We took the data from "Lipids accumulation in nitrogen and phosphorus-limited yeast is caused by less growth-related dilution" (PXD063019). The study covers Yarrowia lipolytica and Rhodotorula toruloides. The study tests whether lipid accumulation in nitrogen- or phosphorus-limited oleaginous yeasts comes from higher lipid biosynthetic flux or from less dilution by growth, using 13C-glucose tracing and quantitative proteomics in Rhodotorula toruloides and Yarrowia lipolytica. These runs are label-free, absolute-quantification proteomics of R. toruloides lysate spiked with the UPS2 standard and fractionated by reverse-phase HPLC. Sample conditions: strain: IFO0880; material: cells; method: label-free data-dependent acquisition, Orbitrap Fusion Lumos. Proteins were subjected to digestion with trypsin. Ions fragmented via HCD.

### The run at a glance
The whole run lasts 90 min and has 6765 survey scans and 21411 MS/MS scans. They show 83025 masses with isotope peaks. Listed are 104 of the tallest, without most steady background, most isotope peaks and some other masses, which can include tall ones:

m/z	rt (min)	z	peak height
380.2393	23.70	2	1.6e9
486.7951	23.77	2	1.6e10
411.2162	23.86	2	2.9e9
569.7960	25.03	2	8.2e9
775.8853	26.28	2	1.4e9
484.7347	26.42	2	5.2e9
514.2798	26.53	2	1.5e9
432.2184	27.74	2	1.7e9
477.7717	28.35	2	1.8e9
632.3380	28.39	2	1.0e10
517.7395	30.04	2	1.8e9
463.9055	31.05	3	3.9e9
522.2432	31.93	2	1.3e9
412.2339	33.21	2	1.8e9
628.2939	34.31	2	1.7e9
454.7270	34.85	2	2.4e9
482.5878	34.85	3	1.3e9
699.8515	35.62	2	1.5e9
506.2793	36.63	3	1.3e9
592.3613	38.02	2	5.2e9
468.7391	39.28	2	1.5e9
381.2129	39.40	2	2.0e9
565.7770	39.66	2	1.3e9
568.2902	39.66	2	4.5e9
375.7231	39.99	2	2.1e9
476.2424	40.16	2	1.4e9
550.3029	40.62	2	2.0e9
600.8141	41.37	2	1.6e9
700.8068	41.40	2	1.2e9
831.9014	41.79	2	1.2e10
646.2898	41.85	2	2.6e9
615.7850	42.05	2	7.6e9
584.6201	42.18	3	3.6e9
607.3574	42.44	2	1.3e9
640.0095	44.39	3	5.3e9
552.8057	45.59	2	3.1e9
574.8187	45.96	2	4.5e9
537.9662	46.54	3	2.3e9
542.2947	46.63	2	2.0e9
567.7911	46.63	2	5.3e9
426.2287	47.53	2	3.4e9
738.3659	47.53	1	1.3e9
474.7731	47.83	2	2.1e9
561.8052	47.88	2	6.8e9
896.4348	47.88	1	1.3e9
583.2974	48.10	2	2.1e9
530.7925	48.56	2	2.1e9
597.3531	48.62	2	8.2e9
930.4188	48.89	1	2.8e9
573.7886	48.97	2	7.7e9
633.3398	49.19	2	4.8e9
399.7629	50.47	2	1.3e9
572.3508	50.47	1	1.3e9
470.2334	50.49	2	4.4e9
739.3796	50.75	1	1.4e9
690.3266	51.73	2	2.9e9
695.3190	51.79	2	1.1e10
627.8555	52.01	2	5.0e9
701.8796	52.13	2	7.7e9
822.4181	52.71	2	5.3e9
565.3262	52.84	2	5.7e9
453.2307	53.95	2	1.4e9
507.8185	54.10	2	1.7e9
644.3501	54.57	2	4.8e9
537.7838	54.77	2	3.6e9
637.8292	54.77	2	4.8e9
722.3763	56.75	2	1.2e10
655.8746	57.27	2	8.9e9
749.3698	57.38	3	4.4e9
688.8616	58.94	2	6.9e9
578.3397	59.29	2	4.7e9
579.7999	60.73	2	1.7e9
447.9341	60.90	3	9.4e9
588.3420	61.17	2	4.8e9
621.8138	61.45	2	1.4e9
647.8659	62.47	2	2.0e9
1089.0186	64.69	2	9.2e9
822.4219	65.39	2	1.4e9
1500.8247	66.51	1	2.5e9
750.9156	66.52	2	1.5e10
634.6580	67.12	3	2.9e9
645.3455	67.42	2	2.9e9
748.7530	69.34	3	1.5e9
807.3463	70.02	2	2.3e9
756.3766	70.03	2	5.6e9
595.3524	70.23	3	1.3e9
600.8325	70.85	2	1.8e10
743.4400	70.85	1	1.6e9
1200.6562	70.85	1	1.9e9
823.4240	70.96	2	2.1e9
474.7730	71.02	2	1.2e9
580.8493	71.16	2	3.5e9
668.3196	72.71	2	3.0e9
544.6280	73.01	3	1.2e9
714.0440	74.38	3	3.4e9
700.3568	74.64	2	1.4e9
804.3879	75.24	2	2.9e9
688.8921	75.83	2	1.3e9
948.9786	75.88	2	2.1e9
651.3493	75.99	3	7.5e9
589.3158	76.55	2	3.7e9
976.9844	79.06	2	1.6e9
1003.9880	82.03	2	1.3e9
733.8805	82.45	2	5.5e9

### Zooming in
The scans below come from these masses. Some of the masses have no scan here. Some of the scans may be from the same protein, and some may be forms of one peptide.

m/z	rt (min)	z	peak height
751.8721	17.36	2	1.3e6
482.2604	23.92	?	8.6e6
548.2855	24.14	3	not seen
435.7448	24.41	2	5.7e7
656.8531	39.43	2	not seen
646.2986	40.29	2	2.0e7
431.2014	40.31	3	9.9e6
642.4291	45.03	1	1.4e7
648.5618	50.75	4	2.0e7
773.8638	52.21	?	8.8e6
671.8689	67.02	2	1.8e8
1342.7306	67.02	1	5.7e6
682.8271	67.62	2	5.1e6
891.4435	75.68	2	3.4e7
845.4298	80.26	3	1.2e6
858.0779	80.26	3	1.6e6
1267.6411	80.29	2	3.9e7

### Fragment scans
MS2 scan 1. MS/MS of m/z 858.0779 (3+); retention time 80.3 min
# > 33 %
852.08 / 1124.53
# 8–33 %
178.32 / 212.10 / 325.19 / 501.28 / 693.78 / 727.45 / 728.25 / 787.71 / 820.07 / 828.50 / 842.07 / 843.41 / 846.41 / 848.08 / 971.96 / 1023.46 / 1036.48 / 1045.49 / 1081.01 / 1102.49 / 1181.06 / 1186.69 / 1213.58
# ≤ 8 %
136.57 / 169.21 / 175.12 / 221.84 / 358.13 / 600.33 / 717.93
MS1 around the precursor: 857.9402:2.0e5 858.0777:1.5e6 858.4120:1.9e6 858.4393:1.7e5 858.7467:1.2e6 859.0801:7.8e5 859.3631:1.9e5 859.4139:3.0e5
First choice: NPLSAFSSASSSPDSASLTILPTQR with a calcium ion in place of two protons (+37.947 Da) (unlocalised)
Estimated confidence: 40%
Close rivals: anything else, probability 60%
Source protein: (2E,6E)-farnesyl diphosphate synthase (FGENESH: predicted gene_1.470, A0A0K3C4P3), if the peptide is right
Fragment ions:
- 175.12: y1
- 501.28: y4
- 727.45: y6
- 828.50: y7
- 1186.69: y11
- 971.96: y19++
- 1045.49: y20++
- 1081.01: y21++
- 1124.53: y22++
- 1181.06: y23++
- 787.71: y23+++
- 820.07: y24+++
- 212.10: b2
- 325.19: b3
- 1036.48: y20-H2O++
- 852.08: p-H2O+++

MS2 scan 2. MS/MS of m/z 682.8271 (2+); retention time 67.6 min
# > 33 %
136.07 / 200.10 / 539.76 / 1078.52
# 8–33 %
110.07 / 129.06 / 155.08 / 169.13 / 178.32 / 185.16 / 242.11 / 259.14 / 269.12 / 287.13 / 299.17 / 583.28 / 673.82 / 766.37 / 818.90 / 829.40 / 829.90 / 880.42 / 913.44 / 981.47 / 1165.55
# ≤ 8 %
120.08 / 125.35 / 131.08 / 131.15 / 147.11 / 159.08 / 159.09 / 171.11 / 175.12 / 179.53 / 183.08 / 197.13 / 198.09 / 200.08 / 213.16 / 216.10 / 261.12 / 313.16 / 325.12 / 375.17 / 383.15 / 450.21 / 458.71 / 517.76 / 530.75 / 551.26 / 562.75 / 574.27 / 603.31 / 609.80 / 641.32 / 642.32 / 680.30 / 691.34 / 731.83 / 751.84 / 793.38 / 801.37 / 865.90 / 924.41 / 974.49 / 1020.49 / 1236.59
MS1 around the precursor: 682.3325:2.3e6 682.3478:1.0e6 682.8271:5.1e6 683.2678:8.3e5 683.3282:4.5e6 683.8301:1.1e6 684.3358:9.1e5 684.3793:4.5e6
First choice: GAASPTSLETHFF
Estimated confidence: 99%
Source protein: RNA polymerase II-associated protein 3 (AAT19DRAFT_11080, A0A2S9ZX58)
Fragment ions:
- 313.16: y2
- 450.21: y3
- 551.26: y4
- 680.30: y5
- 793.38: y6
- 880.42: y7
- 981.47: y8
- 1078.52: y9
- 539.76: y9++
- 1165.55: y10
- 583.28: y10++
- 1236.59: y11
- 129.06: b2
- 200.10: b3
- 287.13: b4
- 530.75: y9-H2O++
- 574.27: y10-H2O++
- 609.80: y11-H2O++
- 269.12: b4-H2O
- 517.76: b11-H2O++
- 259.14: a4
- 673.82: p-H2O++
- 131.08: int. AS-CO
- 159.08: int. AS
- 110.07: imm. H
- 120.08: imm. F

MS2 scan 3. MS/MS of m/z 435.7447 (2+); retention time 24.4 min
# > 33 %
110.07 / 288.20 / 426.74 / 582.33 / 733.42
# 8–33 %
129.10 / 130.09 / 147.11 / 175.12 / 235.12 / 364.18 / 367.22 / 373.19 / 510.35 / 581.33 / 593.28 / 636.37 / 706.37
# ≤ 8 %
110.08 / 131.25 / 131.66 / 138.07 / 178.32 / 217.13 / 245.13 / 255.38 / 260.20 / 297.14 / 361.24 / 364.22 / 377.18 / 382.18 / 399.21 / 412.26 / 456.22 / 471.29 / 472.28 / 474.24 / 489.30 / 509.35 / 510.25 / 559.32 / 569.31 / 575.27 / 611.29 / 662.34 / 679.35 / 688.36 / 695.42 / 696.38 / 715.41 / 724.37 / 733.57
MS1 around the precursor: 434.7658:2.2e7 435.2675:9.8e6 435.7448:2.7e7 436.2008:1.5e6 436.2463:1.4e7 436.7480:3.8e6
First choice: HPFQTLK
Estimated confidence: 99%
Source protein: Coatomer subunit zeta (RHTO0S_05e03334g, A0A061B0A6)
Fragment ions:
- 147.11: y1
- 260.20: y2
- 361.24: y3
- 489.30: y4
- 636.37: y5
- 733.42: y6
- 367.22: y6++
- 235.12: b2
- 382.18: b3
- 611.29: b5
- 724.37: b6
- 129.10: y1-H2O
- 130.09: y1-NH3
- 471.29: y4-H2O
- 472.28: y4-NH3
- 715.41: y6-H2O
- 364.18: b3-H2O
- 593.28: b5-H2O
- 297.14: b5-H2O++
- 706.37: b6-H2O
- 696.38: a6
- 426.74: p-H2O++
- 217.13: int. PF-CO
- 245.13: int. PF
- 373.19: int. PFQ
- 377.18: int. FQT
- 474.24: int. PFQT
- 110.07: imm. H

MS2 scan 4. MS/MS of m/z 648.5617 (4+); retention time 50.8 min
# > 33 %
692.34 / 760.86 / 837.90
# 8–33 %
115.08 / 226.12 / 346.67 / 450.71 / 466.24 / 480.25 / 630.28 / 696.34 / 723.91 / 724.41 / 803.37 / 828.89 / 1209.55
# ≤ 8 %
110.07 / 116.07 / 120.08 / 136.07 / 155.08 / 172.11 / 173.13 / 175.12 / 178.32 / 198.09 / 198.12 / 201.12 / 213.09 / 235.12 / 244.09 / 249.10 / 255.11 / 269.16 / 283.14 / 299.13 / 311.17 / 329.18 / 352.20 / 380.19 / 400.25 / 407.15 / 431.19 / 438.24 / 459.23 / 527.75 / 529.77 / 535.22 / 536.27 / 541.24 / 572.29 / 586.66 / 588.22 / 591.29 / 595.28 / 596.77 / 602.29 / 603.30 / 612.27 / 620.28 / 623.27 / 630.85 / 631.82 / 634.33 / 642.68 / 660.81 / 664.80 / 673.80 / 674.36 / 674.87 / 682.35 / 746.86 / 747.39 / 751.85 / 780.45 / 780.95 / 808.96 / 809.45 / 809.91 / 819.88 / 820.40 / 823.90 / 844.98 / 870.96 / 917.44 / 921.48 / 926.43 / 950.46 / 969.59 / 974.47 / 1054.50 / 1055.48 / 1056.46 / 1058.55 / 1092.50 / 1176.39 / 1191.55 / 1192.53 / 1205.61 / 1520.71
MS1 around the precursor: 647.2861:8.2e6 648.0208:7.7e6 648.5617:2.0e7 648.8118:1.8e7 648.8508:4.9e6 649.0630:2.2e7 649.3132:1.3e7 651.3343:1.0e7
First choice: SLQHPALSSHFGEEPGPQPDFASR
Estimated confidence: 99%
Source protein: Uncharacterized protein (FGENESH: predicted gene_14.201, A0A0K3CQR2)
Fragment ions:
- 175.12: y1
- 480.25: y4
- 595.28: y5
- 692.34: y6
- 346.67: y6++
- 820.40: y7
- 917.44: y8
- 459.23: y8++
- 974.47: y9
- 536.27: y10++
- 201.12: b2
- 329.18: b3
- 466.24: b4
- 634.33: b6
- 921.48: b9
- 1058.55: b10
- 529.77: b10++
- 1205.61: b11
- 603.30: b11++
- 631.82: b12++
- 696.34: b13++
- 1520.71: b14
- 760.86: b14++
- 837.90: b16++
- 591.29: b17+++
- 950.46: b18++
- 803.37: y7-NH3
- 450.71: y8-NH3++
- 1054.50: y10-NH3
- 527.75: y10-NH3++
- 311.17: b3-H2O
- 751.85: b14-H2O++
- 828.89: b16-H2O++
- 173.13: a2
- 438.24: a4
- 155.08: int. PG
- 198.12: int. PQ-CO
- 213.09: int. PD
- 226.12: int. PQ
- 235.12: int. HP
- 283.14: int. GPQ
- 380.19: int. PGPQ
- 431.19: int. PDFA
- 110.07: imm. H
- 120.08: imm. F

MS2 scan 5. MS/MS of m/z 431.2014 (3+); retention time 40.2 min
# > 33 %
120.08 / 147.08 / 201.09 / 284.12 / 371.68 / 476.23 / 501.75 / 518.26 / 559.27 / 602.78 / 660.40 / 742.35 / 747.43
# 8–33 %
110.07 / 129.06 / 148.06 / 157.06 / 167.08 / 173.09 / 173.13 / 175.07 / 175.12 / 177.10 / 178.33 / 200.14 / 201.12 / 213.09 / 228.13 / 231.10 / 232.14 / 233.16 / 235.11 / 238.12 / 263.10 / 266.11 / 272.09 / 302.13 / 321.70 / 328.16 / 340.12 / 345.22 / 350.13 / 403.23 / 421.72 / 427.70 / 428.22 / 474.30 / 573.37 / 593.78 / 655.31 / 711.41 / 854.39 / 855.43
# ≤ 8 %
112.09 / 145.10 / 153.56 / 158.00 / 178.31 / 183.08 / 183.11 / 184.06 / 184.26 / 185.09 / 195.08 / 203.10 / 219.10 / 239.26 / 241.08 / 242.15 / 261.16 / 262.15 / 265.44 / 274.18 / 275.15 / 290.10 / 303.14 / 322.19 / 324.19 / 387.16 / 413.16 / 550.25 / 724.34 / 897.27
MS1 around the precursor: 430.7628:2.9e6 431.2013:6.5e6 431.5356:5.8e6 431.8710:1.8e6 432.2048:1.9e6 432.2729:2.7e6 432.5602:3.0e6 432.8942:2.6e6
First choice: SSDFISHDLDR
Estimated confidence: 99%
Source protein: RHTO0S05e01860g1_1 (RHTO0S_05e01860g, A0A061AY69)
Fragment ions:
- 175.12: y1
- 403.23: y3
- 518.26: y4
- 655.31: y5
- 328.16: y5++
- 742.35: y6
- 371.68: y6++
- 855.43: y7
- 428.22: y7++
- 501.75: y8++
- 559.27: y9++
- 602.78: y10++
- 175.07: b2
- 290.10: b3
- 550.25: b5
- 724.34: y6-H2O
- 593.78: y10-H2O++
- 157.06: b2-H2O
- 272.09: b3-H2O
- 147.08: a2
- 173.13: int. IS-CO
- 183.11: int. IS-H2O
- 201.12: int. IS
- 233.16: int. FI-CO
- 235.11: int. DF-CO
- 261.16: int. FI
- 263.10: int. DF
- 340.12: int. SHD
- 350.13: int. SDF
- 110.07: imm. H
- 112.09: imm. R-NH3
- 120.08: imm. F

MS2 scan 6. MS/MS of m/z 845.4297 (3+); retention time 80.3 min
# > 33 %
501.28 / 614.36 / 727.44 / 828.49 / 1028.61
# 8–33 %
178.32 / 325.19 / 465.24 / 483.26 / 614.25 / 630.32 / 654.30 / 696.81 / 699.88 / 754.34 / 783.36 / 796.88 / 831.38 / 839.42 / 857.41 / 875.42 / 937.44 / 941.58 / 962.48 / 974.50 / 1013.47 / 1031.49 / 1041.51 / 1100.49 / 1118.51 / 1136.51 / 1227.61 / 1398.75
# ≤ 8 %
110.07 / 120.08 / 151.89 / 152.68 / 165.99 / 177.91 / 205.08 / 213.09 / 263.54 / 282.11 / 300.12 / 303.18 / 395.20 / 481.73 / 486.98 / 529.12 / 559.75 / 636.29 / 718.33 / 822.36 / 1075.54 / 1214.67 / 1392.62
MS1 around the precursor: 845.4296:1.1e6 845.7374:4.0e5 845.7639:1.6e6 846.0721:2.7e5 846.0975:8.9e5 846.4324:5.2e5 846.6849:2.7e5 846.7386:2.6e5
First choice: NPLSAFSSASSSPDSASLTILPTQR
Estimated confidence: 99%
Source protein: (2E,6E)-farnesyl diphosphate synthase (FGENESH: predicted gene_1.470, A0A0K3C4P3)
Fragment ions:
- 303.18: y2
- 501.28: y4
- 614.36: y5
- 727.44: y6
- 828.49: y7
- 941.58: y8
- 1028.61: y9
- 1398.75: y13
- 699.88: y13++
- 325.19: b3
- 483.26: b5
- 630.32: b6
- 875.42: b9
- 1136.51: b12
- 395.20: b4-NH3
- 465.24: b5-H2O
- 857.41: b9-H2O
- 1031.49: b11-H2O
- 1118.51: b12-H2O
- 839.42: p-H2O+++
- 213.09: int. PD
- 282.11: int. SPD-H2O
- 300.12: int. SPD
- 120.08: imm. F

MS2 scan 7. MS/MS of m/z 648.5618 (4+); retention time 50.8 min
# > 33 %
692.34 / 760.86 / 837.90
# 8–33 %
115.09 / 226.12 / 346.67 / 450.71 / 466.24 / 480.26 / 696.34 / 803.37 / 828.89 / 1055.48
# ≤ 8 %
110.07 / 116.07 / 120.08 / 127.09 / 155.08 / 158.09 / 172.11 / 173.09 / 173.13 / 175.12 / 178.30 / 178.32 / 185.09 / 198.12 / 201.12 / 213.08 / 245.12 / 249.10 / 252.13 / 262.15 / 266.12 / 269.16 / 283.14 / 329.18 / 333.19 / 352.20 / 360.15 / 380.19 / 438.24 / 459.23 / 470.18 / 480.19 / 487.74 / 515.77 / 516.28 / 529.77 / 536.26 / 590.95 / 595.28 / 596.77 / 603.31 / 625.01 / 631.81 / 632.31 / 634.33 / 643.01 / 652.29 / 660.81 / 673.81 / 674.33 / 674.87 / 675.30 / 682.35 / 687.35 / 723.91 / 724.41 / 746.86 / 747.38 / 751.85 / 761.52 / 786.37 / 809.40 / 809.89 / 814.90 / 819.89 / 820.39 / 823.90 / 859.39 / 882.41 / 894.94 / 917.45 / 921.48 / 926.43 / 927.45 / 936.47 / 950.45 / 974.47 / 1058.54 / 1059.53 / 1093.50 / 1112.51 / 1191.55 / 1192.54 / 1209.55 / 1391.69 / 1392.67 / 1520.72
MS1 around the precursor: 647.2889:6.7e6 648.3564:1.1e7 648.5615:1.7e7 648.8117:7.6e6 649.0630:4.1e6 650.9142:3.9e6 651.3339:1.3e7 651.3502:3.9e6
The same precursor as scan 4 and at about the same time. Recurring here: scan 4's y5, y6, y6++, y7, y8, y8++, y9 and y10++.
First choice: SLQHPALSSHFGEEPGPQPDFASR
Estimated confidence: 99%
Source protein: Uncharacterized protein (FGENESH: predicted gene_14.201, A0A0K3CQR2)
Fragment ions:
- 175.12: y1
- 262.15: y2
- 333.19: y3
- 480.26: y4
- 595.28: y5
- 692.34: y6
- 346.67: y6++
- 820.39: y7
- 917.45: y8
- 459.23: y8++
- 974.47: y9
- 487.74: y9++
- 536.26: y10++
- 201.12: b2
- 329.18: b3
- 466.24: b4
- 634.33: b6
- 921.48: b9
- 1058.54: b10
- 529.77: b10++
- 603.31: b11++
- 631.81: b12++
- 1391.69: b13
- 696.34: b13++
- 1520.72: b14
- 760.86: b14++
- 809.40: b15++
- 837.90: b16++
- 950.45: b18++
- 158.09: y1-NH3
- 245.12: y2-NH3
- 674.33: y6-H2O
- 675.30: y6-NH3
- 803.37: y7-NH3
- 450.71: y8-NH3++
- 751.85: b14-H2O++
- 828.89: b16-H2O++
- 173.13: a2
- 438.24: a4
- 127.09: int. PG-CO
- 155.08: int. PG
- 185.09: int. PD-CO
- 198.12: int. PQ-CO
- 213.08: int. PD
- 226.12: int. PQ
- 252.13: int. PGP
- 266.12: int. QH
- 283.14: int. GPQ
- 360.15: int. PDF
- 380.19: int. PGPQ
- 110.07: imm. H
- 120.08: imm. F
- 632.31: b12++ iso1

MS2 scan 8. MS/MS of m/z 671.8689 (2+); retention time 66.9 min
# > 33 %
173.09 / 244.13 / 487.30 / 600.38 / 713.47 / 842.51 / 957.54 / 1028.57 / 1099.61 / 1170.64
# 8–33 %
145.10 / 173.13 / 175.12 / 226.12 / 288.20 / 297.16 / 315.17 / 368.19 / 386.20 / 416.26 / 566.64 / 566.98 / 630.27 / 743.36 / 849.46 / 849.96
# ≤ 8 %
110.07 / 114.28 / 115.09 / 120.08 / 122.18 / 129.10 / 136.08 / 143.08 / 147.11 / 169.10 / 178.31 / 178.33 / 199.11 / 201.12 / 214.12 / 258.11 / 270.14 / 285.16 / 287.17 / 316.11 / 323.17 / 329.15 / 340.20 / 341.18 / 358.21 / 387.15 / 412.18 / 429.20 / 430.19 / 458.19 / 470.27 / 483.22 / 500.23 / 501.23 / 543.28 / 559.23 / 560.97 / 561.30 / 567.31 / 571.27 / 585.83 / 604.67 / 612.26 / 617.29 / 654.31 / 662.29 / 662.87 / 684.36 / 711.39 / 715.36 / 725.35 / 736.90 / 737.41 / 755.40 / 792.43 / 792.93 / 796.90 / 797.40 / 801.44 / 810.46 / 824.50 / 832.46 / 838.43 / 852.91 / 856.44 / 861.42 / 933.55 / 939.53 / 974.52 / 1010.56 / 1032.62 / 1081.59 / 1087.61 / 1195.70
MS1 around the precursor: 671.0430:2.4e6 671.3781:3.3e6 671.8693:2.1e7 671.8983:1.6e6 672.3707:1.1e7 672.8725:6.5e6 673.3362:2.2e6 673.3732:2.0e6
First choice: TAAAADEIIAQLR
Estimated confidence: 99%
Source protein: BY PROTMAP: gi|342321061|gb|EGU12999.1| Proteophosphoglycan ppg4 [Rhodotorula glutinis ATCC 204091] (FGENESH: predicted gene_5.580, A0A0K3CBP0)
Fragment ions:
- 175.12: y1
- 288.20: y2
- 416.26: y3
- 487.30: y4
- 600.38: y5
- 713.47: y6
- 842.51: y7
- 957.54: y8
- 1028.57: y9
- 1099.61: y10
- 1170.64: y11
- 585.83: y11++
- 173.09: b2
- 244.13: b3
- 315.17: b4
- 386.20: b5
- 501.23: b6
- 630.27: b7
- 743.36: b8
- 856.44: b9
- 470.27: y4-NH3
- 824.50: y7-H2O
- 939.53: y8-H2O
- 1010.56: y9-H2O
- 1081.59: y10-H2O
- 226.12: b3-H2O
- 297.16: b4-H2O
- 368.19: b5-H2O
- 483.22: b6-H2O
- 612.26: b7-H2O
- 725.35: b8-H2O
- 838.43: b9-H2O
- 145.10: a2
- 287.17: a4
- 358.21: a5
- 662.87: p-H2O++
- 115.09: int. AA-CO
- 143.08: int. AA
- 214.12: int. AAA
- 258.11: int. AAD
- 285.16: int. AAAA
- 316.11: int. ADE
- 329.15: int. AAAD
- 387.15: int. AADE
- 429.20: int. ADEI

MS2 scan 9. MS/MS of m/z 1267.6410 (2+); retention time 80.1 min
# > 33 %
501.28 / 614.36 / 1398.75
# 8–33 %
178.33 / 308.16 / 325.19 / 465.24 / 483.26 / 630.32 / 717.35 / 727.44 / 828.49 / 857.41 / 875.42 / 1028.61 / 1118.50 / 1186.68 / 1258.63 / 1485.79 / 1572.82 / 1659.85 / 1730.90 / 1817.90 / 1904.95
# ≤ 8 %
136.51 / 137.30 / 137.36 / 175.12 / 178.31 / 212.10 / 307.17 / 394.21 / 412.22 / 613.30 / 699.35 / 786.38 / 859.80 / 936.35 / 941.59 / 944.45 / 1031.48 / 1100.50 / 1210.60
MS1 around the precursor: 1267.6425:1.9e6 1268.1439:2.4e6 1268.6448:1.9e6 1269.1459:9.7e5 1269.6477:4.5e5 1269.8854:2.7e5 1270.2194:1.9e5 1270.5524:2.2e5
The same neutral mass as scan 6, at another charge and at about the same time. Shared peaks include that scan's b6, b9, y4, y5, y6, y7, y9 and y13.
First choice: NPLSAFSSASSSPDSASLTILPTQR
Estimated confidence: 99%
Source protein: (2E,6E)-farnesyl diphosphate synthase (FGENESH: predicted gene_1.470, A0A0K3C4P3)
Fragment ions:
- 175.12: y1
- 501.28: y4
- 614.36: y5
- 727.44: y6
- 828.49: y7
- 1028.61: y9
- 1186.68: y11
- 1398.75: y13
- 1485.79: y14
- 1572.82: y15
- 1659.85: y16
- 1730.90: y17
- 1817.90: y18
- 1904.95: y19
- 1210.60: y24++
- 212.10: b2
- 325.19: b3
- 412.22: b4
- 483.26: b5
- 630.32: b6
- 717.35: b7
- 875.42: b9
- 307.17: b3-H2O
- 308.16: b3-NH3
- 394.21: b4-H2O
- 465.24: b5-H2O
- 613.30: b6-NH3
- 699.35: b7-H2O
- 786.38: b8-H2O
- 857.41: b9-H2O
- 944.45: b10-H2O
- 1031.48: b11-H2O
- 1118.50: b12-H2O
- 1258.63: p-H2O++

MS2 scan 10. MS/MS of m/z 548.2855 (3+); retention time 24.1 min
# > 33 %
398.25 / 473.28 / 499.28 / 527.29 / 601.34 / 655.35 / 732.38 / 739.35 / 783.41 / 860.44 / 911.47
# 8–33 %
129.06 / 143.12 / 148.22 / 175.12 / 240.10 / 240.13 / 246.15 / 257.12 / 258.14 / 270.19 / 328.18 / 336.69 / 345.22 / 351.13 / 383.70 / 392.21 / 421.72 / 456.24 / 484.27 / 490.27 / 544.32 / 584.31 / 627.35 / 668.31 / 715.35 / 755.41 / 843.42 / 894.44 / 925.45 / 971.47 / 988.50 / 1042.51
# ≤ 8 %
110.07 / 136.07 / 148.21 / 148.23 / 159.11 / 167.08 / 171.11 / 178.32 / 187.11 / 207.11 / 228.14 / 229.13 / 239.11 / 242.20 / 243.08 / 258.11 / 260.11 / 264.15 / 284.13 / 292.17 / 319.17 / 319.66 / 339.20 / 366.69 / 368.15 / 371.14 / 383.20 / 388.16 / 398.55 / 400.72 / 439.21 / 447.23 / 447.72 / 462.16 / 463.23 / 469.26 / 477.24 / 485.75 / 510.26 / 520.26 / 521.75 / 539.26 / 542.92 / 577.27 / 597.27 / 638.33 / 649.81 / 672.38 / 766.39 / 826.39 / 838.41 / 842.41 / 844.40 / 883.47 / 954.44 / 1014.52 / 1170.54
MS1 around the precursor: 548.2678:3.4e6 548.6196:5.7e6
First choice: RLQEQQQMQQVAR
Estimated confidence: 99%
Source protein: Uncharacterized protein (FGENESH: predicted gene_14.57, A0A0K3CTU0)
Fragment ions:
- 175.12: y1
- 246.15: y2
- 345.22: y3
- 473.28: y4
- 601.34: y5
- 732.38: y6
- 366.69: y6++
- 860.44: y7
- 988.50: y8
- 270.19: b2
- 398.25: b3
- 527.29: b4
- 264.15: b4++
- 655.35: b5
- 328.18: b5++
- 783.41: b6
- 392.21: b6++
- 911.47: b7
- 456.24: b7++
- 1042.51: b8
- 649.81: b10++
- 229.13: y2-NH3
- 584.31: y5-NH3
- 715.35: y6-NH3
- 843.42: y7-NH3
- 971.47: y8-NH3
- 510.26: b4-NH3
- 319.17: b5-H2O++
- 319.66: b5-NH3++
- 766.39: b6-NH3
- 383.20: b6-H2O++
- 383.70: b6-NH3++
- 894.44: b7-NH3
- 447.23: b7-H2O++
- 447.72: b7-NH3++
- 577.27: b9-NH3++
- 242.20: a2
- 627.35: a5
- 755.41: a6
- 883.47: a7
- 1014.52: a8
- 143.12: int. VA-CO
- 171.11: int. VA
- 240.10: int. QE-H2O
- 257.12: int. QQ
- 258.11: int. QE
- 260.11: int. QM
- 388.16: int. QQM

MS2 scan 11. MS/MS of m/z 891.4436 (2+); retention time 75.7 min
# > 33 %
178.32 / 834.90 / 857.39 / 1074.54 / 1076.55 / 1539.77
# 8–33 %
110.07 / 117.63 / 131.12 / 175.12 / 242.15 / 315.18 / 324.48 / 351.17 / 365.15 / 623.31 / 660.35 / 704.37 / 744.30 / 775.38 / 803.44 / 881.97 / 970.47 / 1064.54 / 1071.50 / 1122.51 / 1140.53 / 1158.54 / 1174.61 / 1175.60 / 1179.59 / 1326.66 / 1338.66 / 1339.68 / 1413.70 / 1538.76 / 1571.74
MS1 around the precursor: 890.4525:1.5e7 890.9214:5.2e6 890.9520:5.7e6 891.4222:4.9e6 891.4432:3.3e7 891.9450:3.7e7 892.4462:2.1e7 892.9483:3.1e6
First choice: LPASSFDNFVNSVTQR
Estimated confidence: 99%
Source protein: Uncharacterized protein (FGENESH: predicted gene_14.201, A0A0K3CQR2)
Fragment ions:
- 175.12: y1
- 704.37: y6
- 803.44: y7
- 1064.54: y9
- 1179.59: y10
- 1326.66: y11
- 1413.70: y12
- 1571.74: y14
- 834.90: y15++

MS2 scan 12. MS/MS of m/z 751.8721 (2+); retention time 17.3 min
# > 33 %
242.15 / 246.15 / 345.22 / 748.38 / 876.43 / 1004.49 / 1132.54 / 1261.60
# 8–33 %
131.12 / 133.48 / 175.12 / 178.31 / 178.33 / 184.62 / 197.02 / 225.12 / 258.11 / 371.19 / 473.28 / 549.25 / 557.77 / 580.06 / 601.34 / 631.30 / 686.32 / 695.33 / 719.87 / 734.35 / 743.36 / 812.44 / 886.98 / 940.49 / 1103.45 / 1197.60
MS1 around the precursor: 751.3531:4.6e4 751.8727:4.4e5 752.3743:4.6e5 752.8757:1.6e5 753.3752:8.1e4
Compared with scan 10, this peptide measures about 140.11 Da lighter. Recurring here: scan 10's y1, y2, y3, y4 and y5.
First choice: LQEQQQM[Oxidation]QQVAR
Estimated confidence: 99%
Source protein: Uncharacterized protein (FGENESH: predicted gene_14.57, A0A0K3CTU0)
Fragment ions:
- 175.12: y1
- 246.15: y2
- 345.22: y3
- 473.28: y4
- 601.34: y5
- 748.38: y6
- 876.43: y7
- 1004.49: y8
- 1132.54: y9
- 1261.60: y10
- 631.30: y10++
- 695.33: y11++
- 242.15: b2
- 371.19: b3
- 812.44: y7-CH4SO
- 1197.60: y10-CH4SO
- 686.32: y11-H2O++
- 225.12: b2-NH3
- 719.87: p-CH4SO++
- 743.36: p-NH3++
- 258.11: int. QE

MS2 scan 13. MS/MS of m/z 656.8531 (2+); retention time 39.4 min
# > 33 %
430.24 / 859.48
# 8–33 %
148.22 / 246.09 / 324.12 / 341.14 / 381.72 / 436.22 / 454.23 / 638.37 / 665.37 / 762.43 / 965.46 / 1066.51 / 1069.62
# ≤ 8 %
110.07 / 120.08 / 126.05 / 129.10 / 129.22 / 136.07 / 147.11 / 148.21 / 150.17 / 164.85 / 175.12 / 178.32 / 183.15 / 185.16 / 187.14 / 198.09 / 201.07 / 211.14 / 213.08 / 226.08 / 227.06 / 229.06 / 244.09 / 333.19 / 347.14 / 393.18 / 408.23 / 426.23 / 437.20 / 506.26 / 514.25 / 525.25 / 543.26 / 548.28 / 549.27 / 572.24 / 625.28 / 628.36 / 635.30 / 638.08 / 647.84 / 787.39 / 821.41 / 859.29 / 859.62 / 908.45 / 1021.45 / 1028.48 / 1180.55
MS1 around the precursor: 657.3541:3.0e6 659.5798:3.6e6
First choice: QDPLPPPPPQAR
Estimated confidence: 95%
Source protein: BY PROTMAP: gi|472581542|gb|EMS19276.1| DDHD domain containing protein [Rhodosporidium toruloides NP11] gi|647397005|emb|CDR39772.1| RHTO0S04e09120g1_1 [Rhodosporidium toruloides] (FGENESH: predicted gene_1.368, A0A0K3C754)
Fragment ions:
- 175.12: y1
- 665.37: y6
- 333.19: y6++
- 762.43: y7
- 381.72: y7++
- 859.48: y8
- 430.24: y8++
- 1069.62: y10
- 244.09: b2
- 341.14: b3
- 454.23: b4
- 226.08: b2-H2O
- 227.06: b2-NH3
- 324.12: b3-NH3
- 436.22: b4-H2O
- 437.20: b4-NH3
- 426.23: a4
- 183.15: int. PL-CO
- 211.14: int. PL
- 213.08: int. DP

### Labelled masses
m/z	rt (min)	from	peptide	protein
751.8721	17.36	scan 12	LQEQQQM[Oxidation]QQVAR	Uncharacterized protein (A0A0K3CTU0)
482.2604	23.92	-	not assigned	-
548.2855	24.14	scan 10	RLQEQQQMQQVAR	Uncharacterized protein (A0A0K3CTU0)
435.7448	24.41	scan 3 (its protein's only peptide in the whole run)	HPFQTLK	Coatomer subunit zeta (A0A061B0A6) (rests on one peptide)
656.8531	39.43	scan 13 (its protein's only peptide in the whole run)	QDPLPPPPPQAR	BY PROTMAP: gi|472581542|gb|EMS19276.1| DDHD domain containing protein [Rhodosporidium toruloides NP11] gi|647397005|emb|CDR39772.1| RHTO0S04e09120g1_1 [Rhodosporidium toruloides] (A0A0K3C754) (rests on one peptide)
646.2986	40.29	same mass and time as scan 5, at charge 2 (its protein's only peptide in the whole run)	SSDFISHDLDR	RHTO0S05e01860g1_1 (A0A061AY69) (rests on one peptide)
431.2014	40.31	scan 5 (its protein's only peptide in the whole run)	SSDFISHDLDR	RHTO0S05e01860g1_1 (A0A061AY69) (rests on one peptide)
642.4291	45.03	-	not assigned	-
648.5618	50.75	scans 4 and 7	SLQHPALSSHFGEEPGPQPDFASR	Uncharacterized protein (A0A0K3CQR2)
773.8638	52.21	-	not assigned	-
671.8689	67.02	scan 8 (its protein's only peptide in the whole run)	TAAAADEIIAQLR	BY PROTMAP: gi|342321061|gb|EGU12999.1| Proteophosphoglycan ppg4 [Rhodotorula glutinis ATCC 204091] (A0A0K3CBP0) (rests on one peptide)
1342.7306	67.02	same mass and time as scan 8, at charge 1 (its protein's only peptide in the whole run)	TAAAADEIIAQLR	BY PROTMAP: gi|342321061|gb|EGU12999.1| Proteophosphoglycan ppg4 [Rhodotorula glutinis ATCC 204091] (A0A0K3CBP0) (rests on one peptide)
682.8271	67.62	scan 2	GAASPTSLETHFF	RNA polymerase II-associated protein 3 (A0A2S9ZX58)
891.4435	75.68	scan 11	LPASSFDNFVNSVTQR	Uncharacterized protein (A0A0K3CQR2)
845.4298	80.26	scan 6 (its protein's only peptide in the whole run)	NPLSAFSSASSSPDSASLTILPTQR	(2E,6E)-farnesyl diphosphate synthase (A0A0K3C4P3) (rests on one peptide)
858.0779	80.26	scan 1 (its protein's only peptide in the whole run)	NPLSAFSSASSSPDSASLTILPTQR with a calcium ion in place of two protons (+37.947 Da); the site is not settled (only a guess)	(2E,6E)-farnesyl diphosphate synthase (A0A0K3C4P3), if the peptide is right (rests on one peptide)
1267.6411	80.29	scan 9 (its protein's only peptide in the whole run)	NPLSAFSSASSSPDSASLTILPTQR	(2E,6E)-farnesyl diphosphate synthase (A0A0K3C4P3) (rests on one peptide)

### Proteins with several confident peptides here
- Scans 4, 7 and 11: 2 peptides of Uncharacterized protein (FGENESH: predicted gene_14.201, A0A0K3CQR2). These scans cover residues 96-111 and 1003-1026 of its 1922 residues.
- Scans 10 and 12: 2 peptides of Uncharacterized protein (FGENESH: predicted gene_14.57, A0A0K3CTU0). These scans cover residues 412-424 of its 425 residues.